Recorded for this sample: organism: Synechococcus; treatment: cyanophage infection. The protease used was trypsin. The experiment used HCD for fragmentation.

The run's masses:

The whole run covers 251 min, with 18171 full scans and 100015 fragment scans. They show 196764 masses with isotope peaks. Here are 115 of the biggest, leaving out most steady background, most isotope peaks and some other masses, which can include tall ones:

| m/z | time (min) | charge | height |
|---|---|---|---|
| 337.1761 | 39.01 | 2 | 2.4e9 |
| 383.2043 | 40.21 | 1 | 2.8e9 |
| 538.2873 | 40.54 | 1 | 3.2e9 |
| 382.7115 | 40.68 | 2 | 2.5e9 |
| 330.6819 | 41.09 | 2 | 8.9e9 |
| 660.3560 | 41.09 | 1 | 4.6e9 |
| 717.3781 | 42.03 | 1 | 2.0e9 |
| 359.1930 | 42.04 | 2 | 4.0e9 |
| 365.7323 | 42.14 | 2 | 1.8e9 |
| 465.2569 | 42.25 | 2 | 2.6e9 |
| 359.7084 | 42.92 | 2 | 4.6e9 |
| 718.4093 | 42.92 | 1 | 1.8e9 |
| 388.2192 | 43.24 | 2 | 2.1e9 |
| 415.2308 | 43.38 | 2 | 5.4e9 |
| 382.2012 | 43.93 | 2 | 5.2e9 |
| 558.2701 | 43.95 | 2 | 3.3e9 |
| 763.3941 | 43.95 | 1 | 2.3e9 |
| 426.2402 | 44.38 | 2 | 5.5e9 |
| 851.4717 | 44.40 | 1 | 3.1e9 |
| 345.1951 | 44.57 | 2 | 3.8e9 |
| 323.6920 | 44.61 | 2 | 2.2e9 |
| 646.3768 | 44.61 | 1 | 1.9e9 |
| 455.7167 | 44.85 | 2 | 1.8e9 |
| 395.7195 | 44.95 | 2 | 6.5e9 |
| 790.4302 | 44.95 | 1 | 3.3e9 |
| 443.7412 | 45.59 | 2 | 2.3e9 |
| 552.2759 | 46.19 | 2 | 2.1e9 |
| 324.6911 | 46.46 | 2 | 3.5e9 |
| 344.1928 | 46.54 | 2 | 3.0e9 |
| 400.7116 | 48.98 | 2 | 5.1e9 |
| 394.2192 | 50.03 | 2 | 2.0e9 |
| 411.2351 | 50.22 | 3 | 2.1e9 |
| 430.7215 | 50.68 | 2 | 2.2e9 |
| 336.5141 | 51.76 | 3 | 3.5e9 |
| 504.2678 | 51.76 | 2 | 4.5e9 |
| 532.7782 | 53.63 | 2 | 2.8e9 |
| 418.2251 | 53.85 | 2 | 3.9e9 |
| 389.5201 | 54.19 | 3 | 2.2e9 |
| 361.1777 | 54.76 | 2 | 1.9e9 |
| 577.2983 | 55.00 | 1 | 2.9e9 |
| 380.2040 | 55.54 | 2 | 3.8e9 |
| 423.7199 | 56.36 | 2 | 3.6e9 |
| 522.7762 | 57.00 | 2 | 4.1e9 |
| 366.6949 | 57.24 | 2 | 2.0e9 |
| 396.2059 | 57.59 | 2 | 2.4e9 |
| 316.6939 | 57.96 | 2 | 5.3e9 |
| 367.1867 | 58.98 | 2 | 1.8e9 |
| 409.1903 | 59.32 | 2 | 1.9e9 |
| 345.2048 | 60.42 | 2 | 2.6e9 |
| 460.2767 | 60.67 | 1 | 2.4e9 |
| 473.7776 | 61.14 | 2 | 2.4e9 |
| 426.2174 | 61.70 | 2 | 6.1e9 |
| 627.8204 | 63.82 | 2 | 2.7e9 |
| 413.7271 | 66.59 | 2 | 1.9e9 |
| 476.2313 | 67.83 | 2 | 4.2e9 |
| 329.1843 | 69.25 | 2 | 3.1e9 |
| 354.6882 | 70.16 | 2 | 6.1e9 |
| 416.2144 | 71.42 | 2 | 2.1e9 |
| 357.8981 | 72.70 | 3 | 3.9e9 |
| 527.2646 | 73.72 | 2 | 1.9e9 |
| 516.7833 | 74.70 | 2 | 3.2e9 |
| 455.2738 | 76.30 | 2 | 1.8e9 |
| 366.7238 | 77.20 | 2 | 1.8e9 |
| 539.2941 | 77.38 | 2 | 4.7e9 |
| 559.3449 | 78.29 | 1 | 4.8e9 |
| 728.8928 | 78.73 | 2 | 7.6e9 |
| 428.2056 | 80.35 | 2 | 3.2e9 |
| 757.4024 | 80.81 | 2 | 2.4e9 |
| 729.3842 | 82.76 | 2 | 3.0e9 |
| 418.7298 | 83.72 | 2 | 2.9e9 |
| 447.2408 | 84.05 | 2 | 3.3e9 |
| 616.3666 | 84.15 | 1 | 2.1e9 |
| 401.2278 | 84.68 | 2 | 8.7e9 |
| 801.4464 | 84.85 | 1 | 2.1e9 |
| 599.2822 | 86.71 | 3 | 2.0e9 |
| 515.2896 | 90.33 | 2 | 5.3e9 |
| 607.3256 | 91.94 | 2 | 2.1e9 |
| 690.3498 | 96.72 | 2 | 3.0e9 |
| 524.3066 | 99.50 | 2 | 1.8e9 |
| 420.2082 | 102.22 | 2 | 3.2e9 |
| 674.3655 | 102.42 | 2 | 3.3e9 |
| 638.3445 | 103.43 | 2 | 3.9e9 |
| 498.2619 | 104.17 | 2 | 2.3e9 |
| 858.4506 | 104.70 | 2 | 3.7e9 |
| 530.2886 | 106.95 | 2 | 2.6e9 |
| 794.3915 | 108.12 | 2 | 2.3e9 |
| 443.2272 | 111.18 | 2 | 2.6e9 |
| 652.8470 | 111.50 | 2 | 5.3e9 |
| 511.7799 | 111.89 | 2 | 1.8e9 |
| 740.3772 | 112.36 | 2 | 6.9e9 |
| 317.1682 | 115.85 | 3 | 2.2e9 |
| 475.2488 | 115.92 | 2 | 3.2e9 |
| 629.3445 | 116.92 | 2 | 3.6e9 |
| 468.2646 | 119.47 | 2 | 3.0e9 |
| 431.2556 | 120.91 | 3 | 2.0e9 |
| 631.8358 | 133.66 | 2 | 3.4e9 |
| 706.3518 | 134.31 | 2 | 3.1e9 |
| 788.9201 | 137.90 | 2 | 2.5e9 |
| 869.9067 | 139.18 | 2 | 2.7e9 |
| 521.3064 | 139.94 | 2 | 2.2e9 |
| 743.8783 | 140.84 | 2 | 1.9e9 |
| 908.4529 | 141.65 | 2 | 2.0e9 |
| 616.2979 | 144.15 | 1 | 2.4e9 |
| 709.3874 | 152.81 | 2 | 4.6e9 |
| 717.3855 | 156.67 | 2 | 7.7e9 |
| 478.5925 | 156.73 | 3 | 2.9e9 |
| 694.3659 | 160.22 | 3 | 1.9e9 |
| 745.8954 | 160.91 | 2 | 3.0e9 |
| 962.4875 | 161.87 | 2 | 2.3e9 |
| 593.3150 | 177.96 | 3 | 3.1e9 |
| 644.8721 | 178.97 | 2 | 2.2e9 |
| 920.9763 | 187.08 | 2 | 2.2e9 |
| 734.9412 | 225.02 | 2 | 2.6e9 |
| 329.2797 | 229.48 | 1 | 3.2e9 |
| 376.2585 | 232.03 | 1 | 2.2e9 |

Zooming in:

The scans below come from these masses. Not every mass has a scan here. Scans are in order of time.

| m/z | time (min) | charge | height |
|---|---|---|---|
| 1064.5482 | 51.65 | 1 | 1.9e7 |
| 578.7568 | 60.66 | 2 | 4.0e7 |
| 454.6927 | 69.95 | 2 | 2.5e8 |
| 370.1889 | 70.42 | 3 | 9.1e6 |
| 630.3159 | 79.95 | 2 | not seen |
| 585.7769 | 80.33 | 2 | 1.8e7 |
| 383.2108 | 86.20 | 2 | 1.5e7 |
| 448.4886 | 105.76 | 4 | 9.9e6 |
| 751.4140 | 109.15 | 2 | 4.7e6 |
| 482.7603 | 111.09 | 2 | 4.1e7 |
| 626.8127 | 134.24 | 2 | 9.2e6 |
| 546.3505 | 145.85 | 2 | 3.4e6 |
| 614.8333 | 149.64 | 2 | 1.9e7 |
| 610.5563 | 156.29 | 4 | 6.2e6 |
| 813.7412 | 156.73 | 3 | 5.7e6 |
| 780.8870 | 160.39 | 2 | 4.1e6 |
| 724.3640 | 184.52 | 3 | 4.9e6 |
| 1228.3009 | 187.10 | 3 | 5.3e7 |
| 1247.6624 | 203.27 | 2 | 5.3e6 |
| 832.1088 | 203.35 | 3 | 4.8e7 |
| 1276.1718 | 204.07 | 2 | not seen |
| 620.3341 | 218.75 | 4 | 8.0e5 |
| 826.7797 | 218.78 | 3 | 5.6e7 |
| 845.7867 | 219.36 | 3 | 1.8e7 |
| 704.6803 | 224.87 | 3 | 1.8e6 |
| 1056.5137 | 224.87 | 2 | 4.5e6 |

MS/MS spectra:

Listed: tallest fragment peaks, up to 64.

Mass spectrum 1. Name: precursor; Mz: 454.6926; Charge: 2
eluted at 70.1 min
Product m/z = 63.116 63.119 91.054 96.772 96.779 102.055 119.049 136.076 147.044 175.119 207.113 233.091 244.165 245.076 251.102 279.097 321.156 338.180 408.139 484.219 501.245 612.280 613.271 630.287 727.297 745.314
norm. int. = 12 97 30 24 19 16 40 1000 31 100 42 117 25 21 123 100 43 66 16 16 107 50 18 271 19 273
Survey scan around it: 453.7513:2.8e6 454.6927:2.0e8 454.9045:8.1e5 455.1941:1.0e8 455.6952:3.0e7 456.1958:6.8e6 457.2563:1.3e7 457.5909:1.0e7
Ion assignments: no assignments
Possible sequences: no confident match

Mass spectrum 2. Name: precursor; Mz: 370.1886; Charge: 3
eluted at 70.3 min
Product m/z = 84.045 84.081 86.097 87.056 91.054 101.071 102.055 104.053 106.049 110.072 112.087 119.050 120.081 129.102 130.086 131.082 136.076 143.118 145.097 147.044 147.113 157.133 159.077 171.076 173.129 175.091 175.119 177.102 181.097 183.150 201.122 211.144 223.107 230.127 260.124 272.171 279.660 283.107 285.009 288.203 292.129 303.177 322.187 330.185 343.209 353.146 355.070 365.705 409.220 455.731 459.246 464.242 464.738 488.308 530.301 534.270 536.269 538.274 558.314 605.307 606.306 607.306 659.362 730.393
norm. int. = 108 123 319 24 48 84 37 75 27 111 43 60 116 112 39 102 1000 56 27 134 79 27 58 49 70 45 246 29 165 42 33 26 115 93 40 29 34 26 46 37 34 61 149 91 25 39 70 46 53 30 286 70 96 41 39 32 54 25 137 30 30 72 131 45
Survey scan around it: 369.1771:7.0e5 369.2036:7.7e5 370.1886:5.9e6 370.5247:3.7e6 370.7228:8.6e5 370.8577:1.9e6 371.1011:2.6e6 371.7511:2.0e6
Ion assignments:
175.119	y1
322.187	y2
459.246	y3
230.127	y3++
558.314	y4
279.660	y4++
659.362	y5
330.185	y5++
730.393	y6
365.705	y6++
409.220	y7++
292.129	b2
464.242	y8-H2O++
464.738	y8-NH3++
131.082	internal SA-CO
159.077	internal SA
173.129	internal TV-CO
201.122	internal TV
260.124	internal SAT
84.045	imm(Q-NH3)
101.071	imm(Q)
110.072	imm(H)
112.087	imm(R-NH3)
120.081	imm(F)
136.076	imm(Y)
Possible sequences:
1) YQSATVHFR	0.99

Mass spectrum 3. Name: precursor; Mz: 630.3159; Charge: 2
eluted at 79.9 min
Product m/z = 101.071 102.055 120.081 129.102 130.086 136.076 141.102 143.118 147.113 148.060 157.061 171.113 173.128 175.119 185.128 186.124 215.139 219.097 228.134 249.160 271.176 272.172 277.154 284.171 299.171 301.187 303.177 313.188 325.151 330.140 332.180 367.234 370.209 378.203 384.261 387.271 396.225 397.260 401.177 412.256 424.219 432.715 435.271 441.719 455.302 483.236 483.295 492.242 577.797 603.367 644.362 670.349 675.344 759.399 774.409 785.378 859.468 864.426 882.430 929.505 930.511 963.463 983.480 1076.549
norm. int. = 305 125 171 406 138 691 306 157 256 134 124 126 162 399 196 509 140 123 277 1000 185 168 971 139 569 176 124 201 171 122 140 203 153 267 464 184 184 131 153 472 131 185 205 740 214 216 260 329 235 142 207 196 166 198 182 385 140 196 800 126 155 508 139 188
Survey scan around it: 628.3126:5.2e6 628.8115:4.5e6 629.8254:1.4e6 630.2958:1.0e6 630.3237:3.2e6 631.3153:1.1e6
Ion assignments:
147.113	y1
284.171	y2
397.260	y3
670.349	y6
785.378	y7
882.430	y8
441.719	y8++
983.480	y9
492.242	y9++
277.154	b2
378.203	b3
129.102	y1-H2O
130.086	y1-NH3
864.426	y8-H2O
432.715	y8-H2O++
483.236	y9-H2O++
249.160	a2
136.076	imm(Y)
Possible sequences:
1) YLTPN[+0.9840]GTDIHK	0.98

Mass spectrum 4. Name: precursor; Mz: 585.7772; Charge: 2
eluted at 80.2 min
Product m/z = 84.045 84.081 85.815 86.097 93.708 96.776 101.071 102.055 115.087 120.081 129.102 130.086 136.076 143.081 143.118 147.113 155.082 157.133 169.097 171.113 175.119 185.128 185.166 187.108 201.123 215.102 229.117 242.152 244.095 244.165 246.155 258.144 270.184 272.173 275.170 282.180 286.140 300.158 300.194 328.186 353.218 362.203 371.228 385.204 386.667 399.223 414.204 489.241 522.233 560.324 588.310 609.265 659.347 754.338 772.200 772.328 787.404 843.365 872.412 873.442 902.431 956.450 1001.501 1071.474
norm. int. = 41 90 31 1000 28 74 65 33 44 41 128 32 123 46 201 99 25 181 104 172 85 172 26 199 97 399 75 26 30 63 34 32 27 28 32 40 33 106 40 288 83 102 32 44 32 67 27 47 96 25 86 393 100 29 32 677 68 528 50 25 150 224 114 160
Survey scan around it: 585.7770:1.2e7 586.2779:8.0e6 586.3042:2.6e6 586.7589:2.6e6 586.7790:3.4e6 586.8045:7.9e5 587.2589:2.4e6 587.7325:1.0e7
Ion assignments:
147.113	y1
275.170	y2
362.203	y3
522.233	y4
609.265	y5
772.328	y6
386.667	y6++
843.365	y7
956.450	y8
1071.474	y9
215.102	b2
328.186	b3
399.223	b4
129.102	y1-H2O
130.086	y1-NH3
258.144	y2-NH3
187.108	a2
300.194	a3
371.228	a4
157.133	internal LA-CO
185.128	internal LA
201.123	internal DL-CO
229.117	internal DL
84.045	imm(Q-NH3)
84.081	imm(K-NH3)
86.097	imm(L/I)
101.071	imm(Q)
136.076	imm(Y)
Possible sequences:
1) VDLAYSC[+57.0215]SQK	0.99

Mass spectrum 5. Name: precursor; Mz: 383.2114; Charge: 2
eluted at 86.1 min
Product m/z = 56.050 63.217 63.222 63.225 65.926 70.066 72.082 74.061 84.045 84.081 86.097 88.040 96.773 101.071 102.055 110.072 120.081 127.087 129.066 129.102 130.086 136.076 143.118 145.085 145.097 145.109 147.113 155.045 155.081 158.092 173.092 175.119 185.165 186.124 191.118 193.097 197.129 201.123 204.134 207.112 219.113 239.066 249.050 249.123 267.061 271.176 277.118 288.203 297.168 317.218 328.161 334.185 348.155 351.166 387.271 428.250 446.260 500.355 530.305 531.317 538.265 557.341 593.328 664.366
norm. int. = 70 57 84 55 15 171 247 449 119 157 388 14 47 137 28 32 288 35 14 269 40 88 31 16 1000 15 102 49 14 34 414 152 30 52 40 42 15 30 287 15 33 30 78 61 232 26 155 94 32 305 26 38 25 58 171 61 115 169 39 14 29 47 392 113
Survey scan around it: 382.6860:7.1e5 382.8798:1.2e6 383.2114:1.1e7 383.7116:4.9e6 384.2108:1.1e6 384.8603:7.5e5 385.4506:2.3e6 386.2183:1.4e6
Ion assignments:
147.113	y1
204.134	y2
317.218	y3
446.260	y4
593.328	y5
297.168	y5++
664.366	y6
173.092	b2
129.102	y1-H2O
130.086	y1-NH3
186.124	y2-H2O
428.250	y4-H2O
155.081	b2-H2O
74.061	a1
145.097	a2
191.118	internal AF-CO
219.113	internal AF
249.123	internal FE-CO
277.118	internal FE
348.155	internal AFE
84.045	imm(E-H2O)
84.081	imm(K-NH3)
86.097	imm(L/I)
102.055	imm(E)
120.081	imm(F)
Possible sequences:
1) TAFELGK	0.99

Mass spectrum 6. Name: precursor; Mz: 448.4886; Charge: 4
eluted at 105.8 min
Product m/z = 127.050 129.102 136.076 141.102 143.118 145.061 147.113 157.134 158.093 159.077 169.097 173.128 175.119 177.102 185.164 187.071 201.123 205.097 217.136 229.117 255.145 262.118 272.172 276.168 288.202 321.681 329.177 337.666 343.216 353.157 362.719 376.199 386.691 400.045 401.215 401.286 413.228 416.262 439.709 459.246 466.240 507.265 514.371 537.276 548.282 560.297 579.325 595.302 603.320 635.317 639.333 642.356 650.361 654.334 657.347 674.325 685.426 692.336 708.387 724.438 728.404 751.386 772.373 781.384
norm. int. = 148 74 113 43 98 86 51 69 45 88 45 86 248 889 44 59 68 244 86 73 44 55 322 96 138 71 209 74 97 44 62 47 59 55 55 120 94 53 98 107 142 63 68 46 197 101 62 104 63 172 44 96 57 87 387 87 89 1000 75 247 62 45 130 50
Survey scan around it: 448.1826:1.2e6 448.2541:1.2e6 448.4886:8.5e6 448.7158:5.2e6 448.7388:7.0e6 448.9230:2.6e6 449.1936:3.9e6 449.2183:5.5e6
Ion assignments:
175.119	y1
459.246	y3
560.297	y4
657.347	y5
329.177	y5++
772.373	y6
386.691	y6++
507.265	y9++
201.123	b2
466.240	b5
579.325	b6
650.361	b7
158.093	y1-NH3
639.333	y5-H2O
173.128	a2
353.157	internal SGHA
Possible sequences:
1) LSGHAIAQGAIDPTFHR	0.99

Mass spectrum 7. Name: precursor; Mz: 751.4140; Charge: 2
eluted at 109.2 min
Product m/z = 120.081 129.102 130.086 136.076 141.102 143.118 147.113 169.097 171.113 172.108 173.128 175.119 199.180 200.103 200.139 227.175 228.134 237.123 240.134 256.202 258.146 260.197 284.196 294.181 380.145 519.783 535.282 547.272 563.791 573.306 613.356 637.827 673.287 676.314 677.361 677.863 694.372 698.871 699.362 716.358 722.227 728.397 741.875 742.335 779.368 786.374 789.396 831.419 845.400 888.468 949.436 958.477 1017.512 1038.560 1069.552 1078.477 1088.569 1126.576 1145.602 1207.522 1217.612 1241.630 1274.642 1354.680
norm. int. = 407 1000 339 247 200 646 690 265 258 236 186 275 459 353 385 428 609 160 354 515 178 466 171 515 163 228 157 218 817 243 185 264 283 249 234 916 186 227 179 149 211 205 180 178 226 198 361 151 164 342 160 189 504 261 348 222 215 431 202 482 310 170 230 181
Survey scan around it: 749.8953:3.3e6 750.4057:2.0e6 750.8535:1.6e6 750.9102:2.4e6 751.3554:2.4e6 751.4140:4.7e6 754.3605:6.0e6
Ion assignments:
147.113	y1
260.197	y2
547.272	y5
676.314	y6
789.396	y7
888.468	y8
1017.512	y9
1145.602	y10
573.306	y10++
1274.642	y11
637.827	y11++
694.372	y12++
227.175	b2
613.356	b5
1241.630	b11
677.863	b12++
129.102	y1-H2O
130.086	y1-NH3
199.180	a2
Possible sequences:
1) ILEKEVIEGDDLK with an M+1 precursor	0.99

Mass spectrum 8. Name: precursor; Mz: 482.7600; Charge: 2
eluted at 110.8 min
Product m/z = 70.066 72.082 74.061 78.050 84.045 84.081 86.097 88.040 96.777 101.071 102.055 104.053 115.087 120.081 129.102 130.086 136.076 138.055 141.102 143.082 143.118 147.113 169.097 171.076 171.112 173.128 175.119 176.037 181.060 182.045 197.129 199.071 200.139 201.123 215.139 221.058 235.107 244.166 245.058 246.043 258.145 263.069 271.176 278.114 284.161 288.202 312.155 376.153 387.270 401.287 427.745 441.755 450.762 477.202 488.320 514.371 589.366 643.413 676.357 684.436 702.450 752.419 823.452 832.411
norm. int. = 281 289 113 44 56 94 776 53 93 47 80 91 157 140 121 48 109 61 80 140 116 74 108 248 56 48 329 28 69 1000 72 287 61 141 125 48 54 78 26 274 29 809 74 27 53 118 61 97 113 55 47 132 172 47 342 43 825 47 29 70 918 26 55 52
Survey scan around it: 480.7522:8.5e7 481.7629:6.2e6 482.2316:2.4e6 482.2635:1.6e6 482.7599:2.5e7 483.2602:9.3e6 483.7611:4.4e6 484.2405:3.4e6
Ion assignments:
175.119	y1
288.202	y2
387.270	y3
488.320	y4
589.366	y5
702.450	y6
263.069	b2
376.153	b3
477.202	b4
271.176	y2-NH3
684.436	y6-H2O
199.071	b2-CH4SO
245.058	b2-H2O
312.155	b3-CH4SO
88.040	a1
450.762	parent-CH4SO++
173.128	internal TV-CO
197.129	internal LT-H2O
201.123	internal TV
215.139	internal LT
72.082	imm(V)
74.061	imm(T)
86.097	imm(L/I)
104.053	imm(M)
Possible sequences:
1) DM[+15.9949]LTTVLR	0.99

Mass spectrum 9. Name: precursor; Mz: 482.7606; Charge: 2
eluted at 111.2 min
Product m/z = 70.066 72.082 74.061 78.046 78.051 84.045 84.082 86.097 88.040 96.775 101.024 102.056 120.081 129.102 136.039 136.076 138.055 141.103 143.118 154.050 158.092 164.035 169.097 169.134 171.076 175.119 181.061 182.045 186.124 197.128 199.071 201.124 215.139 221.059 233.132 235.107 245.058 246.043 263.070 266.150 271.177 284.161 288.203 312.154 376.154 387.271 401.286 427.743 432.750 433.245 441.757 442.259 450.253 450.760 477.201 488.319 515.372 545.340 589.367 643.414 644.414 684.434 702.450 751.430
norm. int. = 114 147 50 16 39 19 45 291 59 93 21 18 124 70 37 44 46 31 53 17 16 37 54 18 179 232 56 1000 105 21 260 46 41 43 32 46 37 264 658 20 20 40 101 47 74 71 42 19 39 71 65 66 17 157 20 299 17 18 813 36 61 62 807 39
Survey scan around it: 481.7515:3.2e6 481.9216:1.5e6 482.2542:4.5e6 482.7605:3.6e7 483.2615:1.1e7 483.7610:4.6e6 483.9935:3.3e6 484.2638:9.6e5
Same precursor as scan 8 and at about the same time. Shared peaks include scan 8's b3, b4, y1, y2, y3, y4, y5 and y6.
Ion assignments:
175.119	y1
288.203	y2
387.271	y3
488.319	y4
589.367	y5
702.450	y6
263.070	b2
376.154	b3
477.201	b4
158.092	y1-NH3
271.177	y2-NH3
684.434	y6-H2O
199.071	b2-CH4SO
245.058	b2-H2O
312.154	b3-CH4SO
88.040	a1
450.760	parent-CH4SO++
197.128	internal LT-H2O
201.124	internal TV
215.139	internal LT
72.082	imm(V)
74.061	imm(T)
86.097	imm(L/I)
Possible sequences:
1) DM[+15.9949]LTTVLR	0.99

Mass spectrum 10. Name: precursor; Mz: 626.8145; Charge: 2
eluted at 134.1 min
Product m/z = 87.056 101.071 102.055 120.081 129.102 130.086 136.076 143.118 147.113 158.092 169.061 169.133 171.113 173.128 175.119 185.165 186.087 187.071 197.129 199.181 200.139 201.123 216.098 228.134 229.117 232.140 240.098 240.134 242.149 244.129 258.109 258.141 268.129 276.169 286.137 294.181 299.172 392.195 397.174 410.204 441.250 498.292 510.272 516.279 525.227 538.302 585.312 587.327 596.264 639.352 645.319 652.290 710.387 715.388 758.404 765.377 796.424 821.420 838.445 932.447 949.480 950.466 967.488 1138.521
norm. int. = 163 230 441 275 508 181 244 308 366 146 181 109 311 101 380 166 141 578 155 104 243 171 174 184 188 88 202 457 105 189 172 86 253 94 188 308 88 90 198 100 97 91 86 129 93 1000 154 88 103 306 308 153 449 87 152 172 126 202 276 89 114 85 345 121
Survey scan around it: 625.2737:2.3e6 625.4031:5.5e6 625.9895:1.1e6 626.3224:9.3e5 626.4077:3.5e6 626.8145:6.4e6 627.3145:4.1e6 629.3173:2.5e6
Ion assignments:
147.113	y1
294.181	y2
441.250	y3
538.302	y4
639.352	y5
710.387	y6
838.445	y7
967.488	y8
187.071	b2
286.137	b3
129.102	y1-H2O
130.086	y1-NH3
276.169	y2-H2O
821.420	y7-NH3
949.480	y8-H2O
950.466	y8-NH3
169.061	b2-H2O
268.129	b3-H2O
397.174	b4-H2O
525.227	b5-H2O
596.264	b6-H2O
102.055	a1
258.141	a3
201.123	internal VE-CO
229.117	internal VE
240.098	internal EQ-H2O
258.109	internal EQ
392.195	internal PFF
101.071	imm(Q)
120.081	imm(F)
Possible sequences:
1) EGVEQATPFFK	0.99

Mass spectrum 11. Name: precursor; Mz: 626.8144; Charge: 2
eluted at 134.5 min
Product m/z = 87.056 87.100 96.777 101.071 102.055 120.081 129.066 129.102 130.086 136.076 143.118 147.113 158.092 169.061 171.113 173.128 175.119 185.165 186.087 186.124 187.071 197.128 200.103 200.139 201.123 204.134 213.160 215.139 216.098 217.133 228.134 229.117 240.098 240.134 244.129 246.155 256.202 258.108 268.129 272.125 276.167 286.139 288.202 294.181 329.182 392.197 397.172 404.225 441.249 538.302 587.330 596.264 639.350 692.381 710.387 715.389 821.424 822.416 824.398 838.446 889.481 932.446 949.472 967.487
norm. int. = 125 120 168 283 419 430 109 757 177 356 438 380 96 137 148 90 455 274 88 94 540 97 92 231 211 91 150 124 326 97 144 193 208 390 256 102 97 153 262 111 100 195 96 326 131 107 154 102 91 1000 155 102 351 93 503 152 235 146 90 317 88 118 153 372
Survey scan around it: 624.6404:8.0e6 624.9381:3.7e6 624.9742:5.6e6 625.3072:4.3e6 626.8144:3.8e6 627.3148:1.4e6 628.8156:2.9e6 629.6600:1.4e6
The same precursor as scan 10 and at about the same time. Recurring here: scan 10's y1, y2, y3, y4, y5, y6, y7 and y8.
Ion assignments:
147.113	y1
294.181	y2
441.249	y3
538.302	y4
639.350	y5
710.387	y6
838.446	y7
967.487	y8
187.071	b2
286.139	b3
129.102	y1-H2O
130.086	y1-NH3
692.381	y6-H2O
821.424	y7-NH3
949.472	y8-H2O
169.061	b2-H2O
268.129	b3-H2O
397.172	b4-H2O
596.264	b6-H2O
102.055	a1
200.103	internal QA
201.123	internal VE-CO
229.117	internal VE
240.098	internal EQ-H2O
258.108	internal EQ
392.197	internal PFF
101.071	imm(Q)
120.081	imm(F)
Possible sequences:
1) EGVEQATPFFK	0.99

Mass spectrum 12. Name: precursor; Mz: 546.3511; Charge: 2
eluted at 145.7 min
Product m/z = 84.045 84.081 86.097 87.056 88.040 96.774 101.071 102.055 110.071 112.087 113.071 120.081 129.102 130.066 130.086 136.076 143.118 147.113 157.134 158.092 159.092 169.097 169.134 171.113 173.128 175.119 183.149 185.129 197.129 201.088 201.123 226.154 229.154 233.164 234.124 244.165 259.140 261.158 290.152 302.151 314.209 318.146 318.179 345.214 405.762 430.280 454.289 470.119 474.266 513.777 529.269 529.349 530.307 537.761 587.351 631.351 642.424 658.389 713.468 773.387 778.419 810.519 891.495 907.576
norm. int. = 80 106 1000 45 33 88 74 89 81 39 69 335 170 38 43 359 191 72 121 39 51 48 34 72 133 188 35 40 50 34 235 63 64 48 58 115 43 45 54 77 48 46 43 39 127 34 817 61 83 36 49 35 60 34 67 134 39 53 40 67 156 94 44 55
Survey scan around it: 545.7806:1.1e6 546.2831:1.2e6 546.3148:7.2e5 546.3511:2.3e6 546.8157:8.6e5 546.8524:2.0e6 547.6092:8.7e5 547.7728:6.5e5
Ion assignments:
175.119	y1
430.280	y4
529.349	y5
642.424	y6
713.468	y7
810.519	y8
405.762	y8++
907.576	y9
454.289	y9++
185.129	b2
158.092	y1-NH3
157.134	a2
86.097	imm(L/I)
112.087	imm(R-NH3)
Possible sequences:
1) AIPPALVIAAR	0.99

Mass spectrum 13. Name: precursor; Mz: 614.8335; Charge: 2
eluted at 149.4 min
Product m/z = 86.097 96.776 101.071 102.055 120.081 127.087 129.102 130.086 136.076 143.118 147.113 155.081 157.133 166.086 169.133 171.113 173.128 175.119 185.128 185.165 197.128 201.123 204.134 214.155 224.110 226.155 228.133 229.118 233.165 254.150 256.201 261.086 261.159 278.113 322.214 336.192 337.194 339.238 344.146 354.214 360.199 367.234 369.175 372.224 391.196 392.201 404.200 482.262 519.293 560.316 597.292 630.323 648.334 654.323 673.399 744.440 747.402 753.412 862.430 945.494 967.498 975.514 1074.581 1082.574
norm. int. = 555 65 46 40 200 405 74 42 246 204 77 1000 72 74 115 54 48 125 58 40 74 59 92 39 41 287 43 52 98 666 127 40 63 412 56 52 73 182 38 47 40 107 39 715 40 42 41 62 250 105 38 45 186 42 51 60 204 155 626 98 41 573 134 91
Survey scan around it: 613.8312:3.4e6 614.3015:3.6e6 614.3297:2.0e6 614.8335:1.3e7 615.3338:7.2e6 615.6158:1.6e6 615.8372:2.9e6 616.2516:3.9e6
Ion assignments:
147.113	y1
204.134	y2
372.224	y4
519.293	y5
648.334	y6
747.402	y7
862.430	y8
975.514	y9
1074.581	y10
155.081	b2
254.150	b3
367.234	b4
482.262	b5
129.102	y1-H2O
130.086	y1-NH3
354.214	y4-H2O
630.323	y6-H2O
127.087	a2
226.155	a3
339.238	a4
169.133	internal PV-CO
197.128	internal PV
201.123	internal LD-CO
229.118	internal LD
344.146	internal DVE
86.097	imm(L/I)
102.055	imm(E)
120.081	imm(F)
Possible sequences:
1) GPVLDVEFPAGK	0.99

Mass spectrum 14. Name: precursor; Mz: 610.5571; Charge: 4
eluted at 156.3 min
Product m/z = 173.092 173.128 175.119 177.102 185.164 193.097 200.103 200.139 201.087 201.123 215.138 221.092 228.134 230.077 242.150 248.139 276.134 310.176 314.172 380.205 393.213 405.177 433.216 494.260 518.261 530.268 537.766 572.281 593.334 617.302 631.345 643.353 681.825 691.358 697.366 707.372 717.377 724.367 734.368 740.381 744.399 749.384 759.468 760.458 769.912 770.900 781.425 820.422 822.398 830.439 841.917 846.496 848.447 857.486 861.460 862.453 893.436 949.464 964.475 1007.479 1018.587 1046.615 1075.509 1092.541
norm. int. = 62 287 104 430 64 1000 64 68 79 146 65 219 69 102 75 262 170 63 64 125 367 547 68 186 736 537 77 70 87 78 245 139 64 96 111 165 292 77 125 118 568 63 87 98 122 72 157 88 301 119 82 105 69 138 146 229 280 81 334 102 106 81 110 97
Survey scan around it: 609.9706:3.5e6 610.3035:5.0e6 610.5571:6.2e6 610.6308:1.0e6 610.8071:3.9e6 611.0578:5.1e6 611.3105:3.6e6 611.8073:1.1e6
Ion assignments:
175.119	y1
433.216	y4
530.268	y5
643.353	y6
744.399	y7
857.486	y8
717.377	y13++
781.425	y14++
697.366	y18+++
740.381	y19+++
221.092	b2
1092.541	y10-NH3
193.097	a2
Possible sequences:
1) GYEWDNIKPQVDHITLPSGNR	0.99

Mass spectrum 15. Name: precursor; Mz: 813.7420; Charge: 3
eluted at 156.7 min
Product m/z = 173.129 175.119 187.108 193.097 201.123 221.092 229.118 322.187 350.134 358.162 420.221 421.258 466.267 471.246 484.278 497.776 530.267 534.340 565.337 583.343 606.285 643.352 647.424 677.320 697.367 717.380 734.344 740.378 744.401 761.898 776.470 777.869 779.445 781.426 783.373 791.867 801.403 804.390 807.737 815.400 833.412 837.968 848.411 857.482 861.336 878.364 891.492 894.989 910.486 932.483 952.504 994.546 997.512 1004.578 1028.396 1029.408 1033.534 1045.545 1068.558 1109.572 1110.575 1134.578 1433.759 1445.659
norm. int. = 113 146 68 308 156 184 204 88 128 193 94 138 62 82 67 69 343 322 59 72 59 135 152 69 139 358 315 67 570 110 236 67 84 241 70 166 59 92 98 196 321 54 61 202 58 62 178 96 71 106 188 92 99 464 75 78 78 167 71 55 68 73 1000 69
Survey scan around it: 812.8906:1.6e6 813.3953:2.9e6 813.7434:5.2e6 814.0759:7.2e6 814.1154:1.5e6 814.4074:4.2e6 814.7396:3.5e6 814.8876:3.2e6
Same neutral mass as scan 14, in a different charge state and at about the same time. The peaks in common include scan 14's y5, y6, y7, y8, y13++, y14++, y18+++ and y19+++.
Ion assignments:
175.119	y1
530.267	y5
643.352	y6
744.401	y7
857.482	y8
994.546	y9
497.776	y9++
1109.572	y10
1433.759	y13
717.380	y13++
781.426	y14++
837.968	y15++
894.989	y16++
952.504	y17++
1045.545	y18++
697.367	y18+++
740.378	y19+++
221.092	b2
350.134	b3
878.364	b7
1445.659	b12
791.867	b13++
848.411	b14++
861.336	b7-NH3
193.097	a2
807.737	parent-H2O+++
1110.575	y10 13C
Possible sequences:
1) GYEWDNIKPQVDHITLPSGNR	0.99

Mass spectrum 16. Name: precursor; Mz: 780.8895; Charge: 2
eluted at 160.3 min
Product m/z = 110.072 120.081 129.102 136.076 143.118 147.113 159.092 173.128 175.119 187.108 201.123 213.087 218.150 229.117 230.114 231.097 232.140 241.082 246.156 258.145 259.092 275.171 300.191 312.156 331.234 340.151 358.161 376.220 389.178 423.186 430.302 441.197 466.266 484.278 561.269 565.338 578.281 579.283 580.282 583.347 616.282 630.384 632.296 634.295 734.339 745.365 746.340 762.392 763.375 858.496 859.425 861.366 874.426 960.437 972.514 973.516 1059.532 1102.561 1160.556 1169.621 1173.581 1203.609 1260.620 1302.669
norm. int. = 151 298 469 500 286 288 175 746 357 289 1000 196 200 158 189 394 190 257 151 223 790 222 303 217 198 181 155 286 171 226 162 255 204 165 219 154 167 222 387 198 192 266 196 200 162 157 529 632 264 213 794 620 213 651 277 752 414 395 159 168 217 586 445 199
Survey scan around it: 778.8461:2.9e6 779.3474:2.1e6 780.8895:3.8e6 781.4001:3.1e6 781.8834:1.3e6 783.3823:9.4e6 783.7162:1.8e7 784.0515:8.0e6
Ion assignments:
147.113	y1
218.150	y2
331.234	y3
430.302	y4
630.384	y6
858.496	y8
973.516	y9
1102.561	y10
1203.609	y11
1302.669	y12
259.092	b2
358.161	b3
129.102	y1-H2O
201.123	y2-NH3
241.082	b2-H2O
340.151	b3-H2O
441.197	b4-H2O
231.097	a2
Possible sequences:
1) EEVTEDDIAEVIAK	0.99

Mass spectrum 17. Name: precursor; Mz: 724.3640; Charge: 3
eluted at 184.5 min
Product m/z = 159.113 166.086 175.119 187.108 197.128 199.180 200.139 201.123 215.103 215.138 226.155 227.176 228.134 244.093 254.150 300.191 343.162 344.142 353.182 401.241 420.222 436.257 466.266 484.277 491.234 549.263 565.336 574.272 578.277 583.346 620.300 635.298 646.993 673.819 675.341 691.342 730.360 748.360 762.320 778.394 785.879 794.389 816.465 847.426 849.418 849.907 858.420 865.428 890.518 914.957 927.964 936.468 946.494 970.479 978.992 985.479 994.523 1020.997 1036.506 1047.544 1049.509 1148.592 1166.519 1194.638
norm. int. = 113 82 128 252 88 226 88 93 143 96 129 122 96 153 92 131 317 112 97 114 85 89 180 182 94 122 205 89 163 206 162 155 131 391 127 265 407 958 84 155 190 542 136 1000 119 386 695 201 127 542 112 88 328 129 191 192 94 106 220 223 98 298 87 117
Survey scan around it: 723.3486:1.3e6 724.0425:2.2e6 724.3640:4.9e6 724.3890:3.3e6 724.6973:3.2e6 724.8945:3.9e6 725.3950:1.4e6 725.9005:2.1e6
Ion assignments:
175.119	y1
574.272	y9++
673.819	y11++
730.360	y12++
794.389	y13++
858.420	y14++
914.957	y15++
978.992	y16++
1036.506	y17++
691.342	y17+++
215.103	b2
343.162	b3
785.879	y13-NH3++
849.418	y14-H2O++
849.907	y14-NH3++
970.479	y16-NH3++
187.108	a2
Possible sequences:
1) VDQLQQLAQSLEDDEQRR	0.99

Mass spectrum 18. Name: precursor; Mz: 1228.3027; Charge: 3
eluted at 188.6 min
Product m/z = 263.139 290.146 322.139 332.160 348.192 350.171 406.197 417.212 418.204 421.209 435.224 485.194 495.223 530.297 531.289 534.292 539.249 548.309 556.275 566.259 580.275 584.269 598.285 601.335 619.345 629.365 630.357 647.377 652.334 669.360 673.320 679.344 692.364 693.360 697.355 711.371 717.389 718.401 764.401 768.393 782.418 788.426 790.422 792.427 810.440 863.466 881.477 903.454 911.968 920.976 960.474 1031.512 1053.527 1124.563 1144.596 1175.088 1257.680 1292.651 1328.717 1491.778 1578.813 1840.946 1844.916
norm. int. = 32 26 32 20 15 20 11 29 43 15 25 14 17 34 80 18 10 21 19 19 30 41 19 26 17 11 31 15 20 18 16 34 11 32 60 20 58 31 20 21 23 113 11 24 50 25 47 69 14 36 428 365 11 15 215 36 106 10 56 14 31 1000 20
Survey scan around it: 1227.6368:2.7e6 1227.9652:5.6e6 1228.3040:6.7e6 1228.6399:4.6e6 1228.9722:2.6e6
Ion assignments: no assignments
Possible sequences: none found

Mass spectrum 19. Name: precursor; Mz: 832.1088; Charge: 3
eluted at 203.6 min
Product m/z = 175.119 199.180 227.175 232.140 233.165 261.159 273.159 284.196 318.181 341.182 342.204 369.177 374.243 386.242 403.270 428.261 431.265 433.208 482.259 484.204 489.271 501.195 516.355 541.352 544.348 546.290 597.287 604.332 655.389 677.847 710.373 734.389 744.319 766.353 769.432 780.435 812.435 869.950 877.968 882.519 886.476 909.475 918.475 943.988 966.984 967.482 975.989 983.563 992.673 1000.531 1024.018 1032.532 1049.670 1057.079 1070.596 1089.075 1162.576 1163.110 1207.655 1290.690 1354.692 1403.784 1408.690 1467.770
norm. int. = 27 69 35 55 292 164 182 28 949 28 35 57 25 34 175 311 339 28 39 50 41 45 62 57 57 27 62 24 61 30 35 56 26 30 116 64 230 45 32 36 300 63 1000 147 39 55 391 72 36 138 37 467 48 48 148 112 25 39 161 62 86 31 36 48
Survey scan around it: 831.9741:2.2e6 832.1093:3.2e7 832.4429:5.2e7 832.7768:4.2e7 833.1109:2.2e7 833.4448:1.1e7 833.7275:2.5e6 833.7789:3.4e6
Ion assignments:
175.119	y1
232.140	y2
428.261	y4
655.389	y6
769.432	y7
882.519	y8
983.563	y9
1070.596	y10
1207.655	y11
604.332	y11++
1354.692	y12
677.847	y12++
1467.770	y13
734.389	y13++
812.435	y15++
869.950	y16++
918.475	y17++
975.989	y18++
1032.532	y19++
1089.075	y20++
318.181	b3
431.265	b4
544.348	b5
1290.690	y12-CH4SO
1403.784	y13-CH4SO
780.435	y15-CH4SO++
886.476	y17-CH4SO++
909.475	y17-H2O++
943.988	y18-CH4SO++
966.984	y18-H2O++
967.482	y18-NH3++
1000.531	y19-CH4SO++
1024.018	y19-NH3++
1057.079	y20-CH4SO++
403.270	a4
516.355	a5
199.180	internal II-CO
227.175	internal II
233.165	internal LF-CO
261.159	internal LF
342.204	internal IID
369.177	internal PDGV
374.243	internal LFI
482.259	internal PDGVI
489.271	internal FIID
Possible sequences:
1) GLFIIDPDGVIM[+15.9949]HSTINNLPVGR	0.99

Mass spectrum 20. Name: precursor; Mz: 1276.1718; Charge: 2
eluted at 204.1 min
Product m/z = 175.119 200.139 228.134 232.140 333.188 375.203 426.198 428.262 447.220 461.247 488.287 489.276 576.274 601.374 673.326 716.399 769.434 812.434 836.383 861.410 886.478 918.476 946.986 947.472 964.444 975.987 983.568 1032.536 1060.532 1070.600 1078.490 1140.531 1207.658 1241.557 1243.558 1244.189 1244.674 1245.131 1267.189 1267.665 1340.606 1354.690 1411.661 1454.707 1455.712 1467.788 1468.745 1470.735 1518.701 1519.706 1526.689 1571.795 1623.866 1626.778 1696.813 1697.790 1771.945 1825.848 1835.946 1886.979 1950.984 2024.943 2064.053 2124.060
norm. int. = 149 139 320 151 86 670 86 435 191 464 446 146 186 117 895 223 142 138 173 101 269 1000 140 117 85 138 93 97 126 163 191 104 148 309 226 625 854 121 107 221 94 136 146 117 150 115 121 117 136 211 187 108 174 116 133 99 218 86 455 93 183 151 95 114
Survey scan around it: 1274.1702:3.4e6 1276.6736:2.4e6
Compared with scan 19, this peptide measures about 57.02 Da heavier. The peaks in common include that scan's y10, y11, y12, y13, y15++, y17++, y18++ and y19++. Moved by the same mass: that scan's b3 to 375.203, b4 to 488.287, b5 to 601.374.
Ion assignments:
175.119	y1
232.140	y2
428.262	y4
769.434	y7
983.568	y9
1070.600	y10
1207.658	y11
1354.690	y12
1467.788	y13
1623.866	y15
812.434	y15++
1835.946	y17
918.476	y17++
1950.984	y18
975.987	y18++
2064.053	y19
1032.536	y19++
228.134	b2
375.203	b3
488.287	b4
601.374	b5
716.399	b6
2124.060	b19
1771.945	y17-CH4SO
886.478	y17-CH4SO++
1886.979	y18-CH4SO
200.139	a2
1267.665	parent-NH3++
Possible sequences:
1) [+57.0215]-GLFIIDPDGVIM[+15.9949]HSTINNLPVGR	0.70

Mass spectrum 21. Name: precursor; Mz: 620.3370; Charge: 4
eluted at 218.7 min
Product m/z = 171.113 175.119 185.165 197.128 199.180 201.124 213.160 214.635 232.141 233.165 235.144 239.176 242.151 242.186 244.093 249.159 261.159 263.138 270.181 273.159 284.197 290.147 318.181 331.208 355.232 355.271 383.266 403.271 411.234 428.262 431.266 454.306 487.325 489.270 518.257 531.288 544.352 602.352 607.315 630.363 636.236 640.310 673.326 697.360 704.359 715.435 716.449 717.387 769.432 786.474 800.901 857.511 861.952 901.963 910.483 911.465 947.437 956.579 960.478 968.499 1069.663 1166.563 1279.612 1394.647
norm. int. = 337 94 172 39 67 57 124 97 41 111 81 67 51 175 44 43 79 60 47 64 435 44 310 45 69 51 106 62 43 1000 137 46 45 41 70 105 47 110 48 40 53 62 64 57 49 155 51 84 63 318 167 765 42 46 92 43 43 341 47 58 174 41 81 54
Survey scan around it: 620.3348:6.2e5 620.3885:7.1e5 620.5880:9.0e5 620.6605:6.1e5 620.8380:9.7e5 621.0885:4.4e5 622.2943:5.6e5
Against scan 19, the neutral mass is about 15.99 Da lighter. Recurring here: that scan's b3, b4, b5, y1, y2, y4 and y7. Shifted by that mass, divided by the ion's charge: scan 19's y16++ to 861.952, y17++ to 910.483.
Ion assignments:
175.119	y1
232.141	y2
331.208	y3
428.262	y4
214.635	y4++
769.432	y7
861.952	y16++
910.483	y17++
607.315	y17+++
171.113	b2
318.181	b3
431.266	b4
544.352	b5
411.234	y4-NH3
717.387	y13-H2O++
901.963	y17-NH3++
403.271	a4
270.181	internal GVI
487.325	internal LFII
489.270	internal FIID
Possible sequences:
1) GLFIIDPDGVIMHSTINNLPVGR	0.99

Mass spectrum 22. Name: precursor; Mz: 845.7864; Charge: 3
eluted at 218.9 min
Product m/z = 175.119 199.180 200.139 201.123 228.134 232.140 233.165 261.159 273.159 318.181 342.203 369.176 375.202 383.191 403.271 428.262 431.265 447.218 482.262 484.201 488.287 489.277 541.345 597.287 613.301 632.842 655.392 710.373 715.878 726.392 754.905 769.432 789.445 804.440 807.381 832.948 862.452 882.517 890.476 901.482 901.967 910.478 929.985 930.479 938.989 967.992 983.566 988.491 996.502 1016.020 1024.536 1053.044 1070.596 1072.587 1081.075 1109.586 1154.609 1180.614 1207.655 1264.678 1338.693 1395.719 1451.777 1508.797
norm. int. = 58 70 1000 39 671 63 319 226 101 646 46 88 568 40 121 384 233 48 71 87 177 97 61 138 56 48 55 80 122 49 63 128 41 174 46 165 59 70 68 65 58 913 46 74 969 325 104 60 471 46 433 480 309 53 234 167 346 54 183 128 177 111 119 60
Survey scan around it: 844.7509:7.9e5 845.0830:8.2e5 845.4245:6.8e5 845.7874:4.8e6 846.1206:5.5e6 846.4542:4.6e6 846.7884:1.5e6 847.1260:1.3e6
Against scan 21, the neutral mass is about 57.02 Da heavier. The peaks in common include that scan's y1, y2, y4, y7 and y17++. Shifted by that mass: scan 21's b2 to 228.134, b3 to 375.202, b4 to 488.287.
Ion assignments:
175.119	y1
232.140	y2
428.262	y4
541.345	y5
655.392	y6
769.432	y7
882.517	y8
983.566	y9
1070.596	y10
1207.655	y11
1338.693	y12
1451.777	y13
726.392	y13++
804.440	y15++
910.478	y17++
967.992	y18++
1024.536	y19++
1081.075	y20++
1154.609	y21++
228.134	b2
375.202	b3
488.287	b4
901.967	y17-NH3++
1016.020	y19-NH3++
200.139	a2
233.165	internal LF-CO
261.159	internal LF
342.203	internal IID
369.176	internal PDGV
482.262	internal PDGVI
613.301	internal PDGVIM
Possible sequences:
1) [+57.0215]-GLFIIDPDGVIMHSTINNLPVGR	0.70
2) GLFIIDPDGVIMH[+57.0215]STINNLPVGR	0.05
Positional isomers that this scan does not fully resolve.

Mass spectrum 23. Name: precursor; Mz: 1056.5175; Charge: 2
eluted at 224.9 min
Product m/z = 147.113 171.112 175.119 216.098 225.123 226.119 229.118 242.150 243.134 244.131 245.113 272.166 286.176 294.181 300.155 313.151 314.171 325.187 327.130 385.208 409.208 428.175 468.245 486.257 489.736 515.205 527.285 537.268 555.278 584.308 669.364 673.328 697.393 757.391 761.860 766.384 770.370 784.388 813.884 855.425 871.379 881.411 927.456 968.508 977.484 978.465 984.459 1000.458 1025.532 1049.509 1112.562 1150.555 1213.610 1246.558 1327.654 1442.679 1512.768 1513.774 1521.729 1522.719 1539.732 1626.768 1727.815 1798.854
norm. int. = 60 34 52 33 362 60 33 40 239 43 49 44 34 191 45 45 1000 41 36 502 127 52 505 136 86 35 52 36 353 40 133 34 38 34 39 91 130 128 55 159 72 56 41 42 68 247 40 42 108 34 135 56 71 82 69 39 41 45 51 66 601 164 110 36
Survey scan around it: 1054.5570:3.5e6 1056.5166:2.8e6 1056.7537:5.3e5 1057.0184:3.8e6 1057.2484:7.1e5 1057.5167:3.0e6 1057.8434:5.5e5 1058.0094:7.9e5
Ion assignments:
147.113	y1
294.181	y2
409.208	y3
669.364	y5
784.388	y6
855.425	y7
968.508	y8
1025.532	y9
1112.562	y10
1213.610	y11
1327.654	y12
1442.679	y13
1539.732	y14
770.370	y14++
1626.768	y15
813.884	y15++
1727.815	y16
1798.854	y17
243.134	b2
314.171	b3
385.208	b4
486.257	b5
1000.458	b10
766.384	y6-H2O
1521.729	y14-H2O
1522.719	y14-NH3
761.860	y14-NH3++
225.123	b2-H2O
468.245	b5-H2O
555.278	b6-H2O
286.176	a3
171.112	internal VA
216.098	internal NT
226.119	internal AAT-H2O
229.118	internal DI
242.150	internal VAA
244.131	internal AAT
300.155	internal LAD
327.130	internal PDN
428.175	internal PDNT
Possible sequences:
1) [+42.0106]-TVAATSPDNTSGLADIFDFK	0.90

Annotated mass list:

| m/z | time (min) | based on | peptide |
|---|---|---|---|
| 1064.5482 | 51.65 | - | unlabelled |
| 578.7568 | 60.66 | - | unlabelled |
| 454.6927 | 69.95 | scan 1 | unlabelled |
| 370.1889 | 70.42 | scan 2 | YQSATVHFR |
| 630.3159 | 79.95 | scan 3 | YLTPN[+0.9840]GTDIHK |
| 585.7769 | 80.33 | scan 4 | VDLAYSC[+57.0215]SQK |
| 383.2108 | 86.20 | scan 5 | TAFELGK |
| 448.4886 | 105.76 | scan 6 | LSGHAIAQGAIDPTFHR |
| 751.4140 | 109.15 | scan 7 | ILEKEVIEGDDLK with an M+1 precursor |
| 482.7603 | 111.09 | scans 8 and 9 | DM[+15.9949]LTTVLR |
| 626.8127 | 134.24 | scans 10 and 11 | EGVEQATPFFK |
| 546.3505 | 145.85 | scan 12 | AIPPALVIAAR |
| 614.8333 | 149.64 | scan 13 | GPVLDVEFPAGK |
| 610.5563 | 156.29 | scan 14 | GYEWDNIKPQVDHITLPSGNR |
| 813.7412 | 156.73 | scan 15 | GYEWDNIKPQVDHITLPSGNR |
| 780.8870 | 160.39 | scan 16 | EEVTEDDIAEVIAK |
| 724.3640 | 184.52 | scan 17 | VDQLQQLAQSLEDDEQRR |
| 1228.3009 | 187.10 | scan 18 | unlabelled |
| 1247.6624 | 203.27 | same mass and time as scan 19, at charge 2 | GLFIIDPDGVIM[+15.9949]HSTINNLPVGR |
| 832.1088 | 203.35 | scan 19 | GLFIIDPDGVIM[+15.9949]HSTINNLPVGR |
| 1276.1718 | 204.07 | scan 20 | [+57.0215]-GLFIIDPDGVIM[+15.9949]HSTINNLPVGR (uncertain) |
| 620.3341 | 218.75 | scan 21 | GLFIIDPDGVIMHSTINNLPVGR |
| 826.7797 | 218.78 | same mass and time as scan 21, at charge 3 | GLFIIDPDGVIMHSTINNLPVGR |
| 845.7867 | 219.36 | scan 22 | [+57.0215]-GLFIIDPDGVIMHSTINNLPVGR (uncertain) |
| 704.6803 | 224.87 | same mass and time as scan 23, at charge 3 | [+42.0106]-TVAATSPDNTSGLADIFDFK |
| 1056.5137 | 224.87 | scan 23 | [+42.0106]-TVAATSPDNTSGLADIFDFK |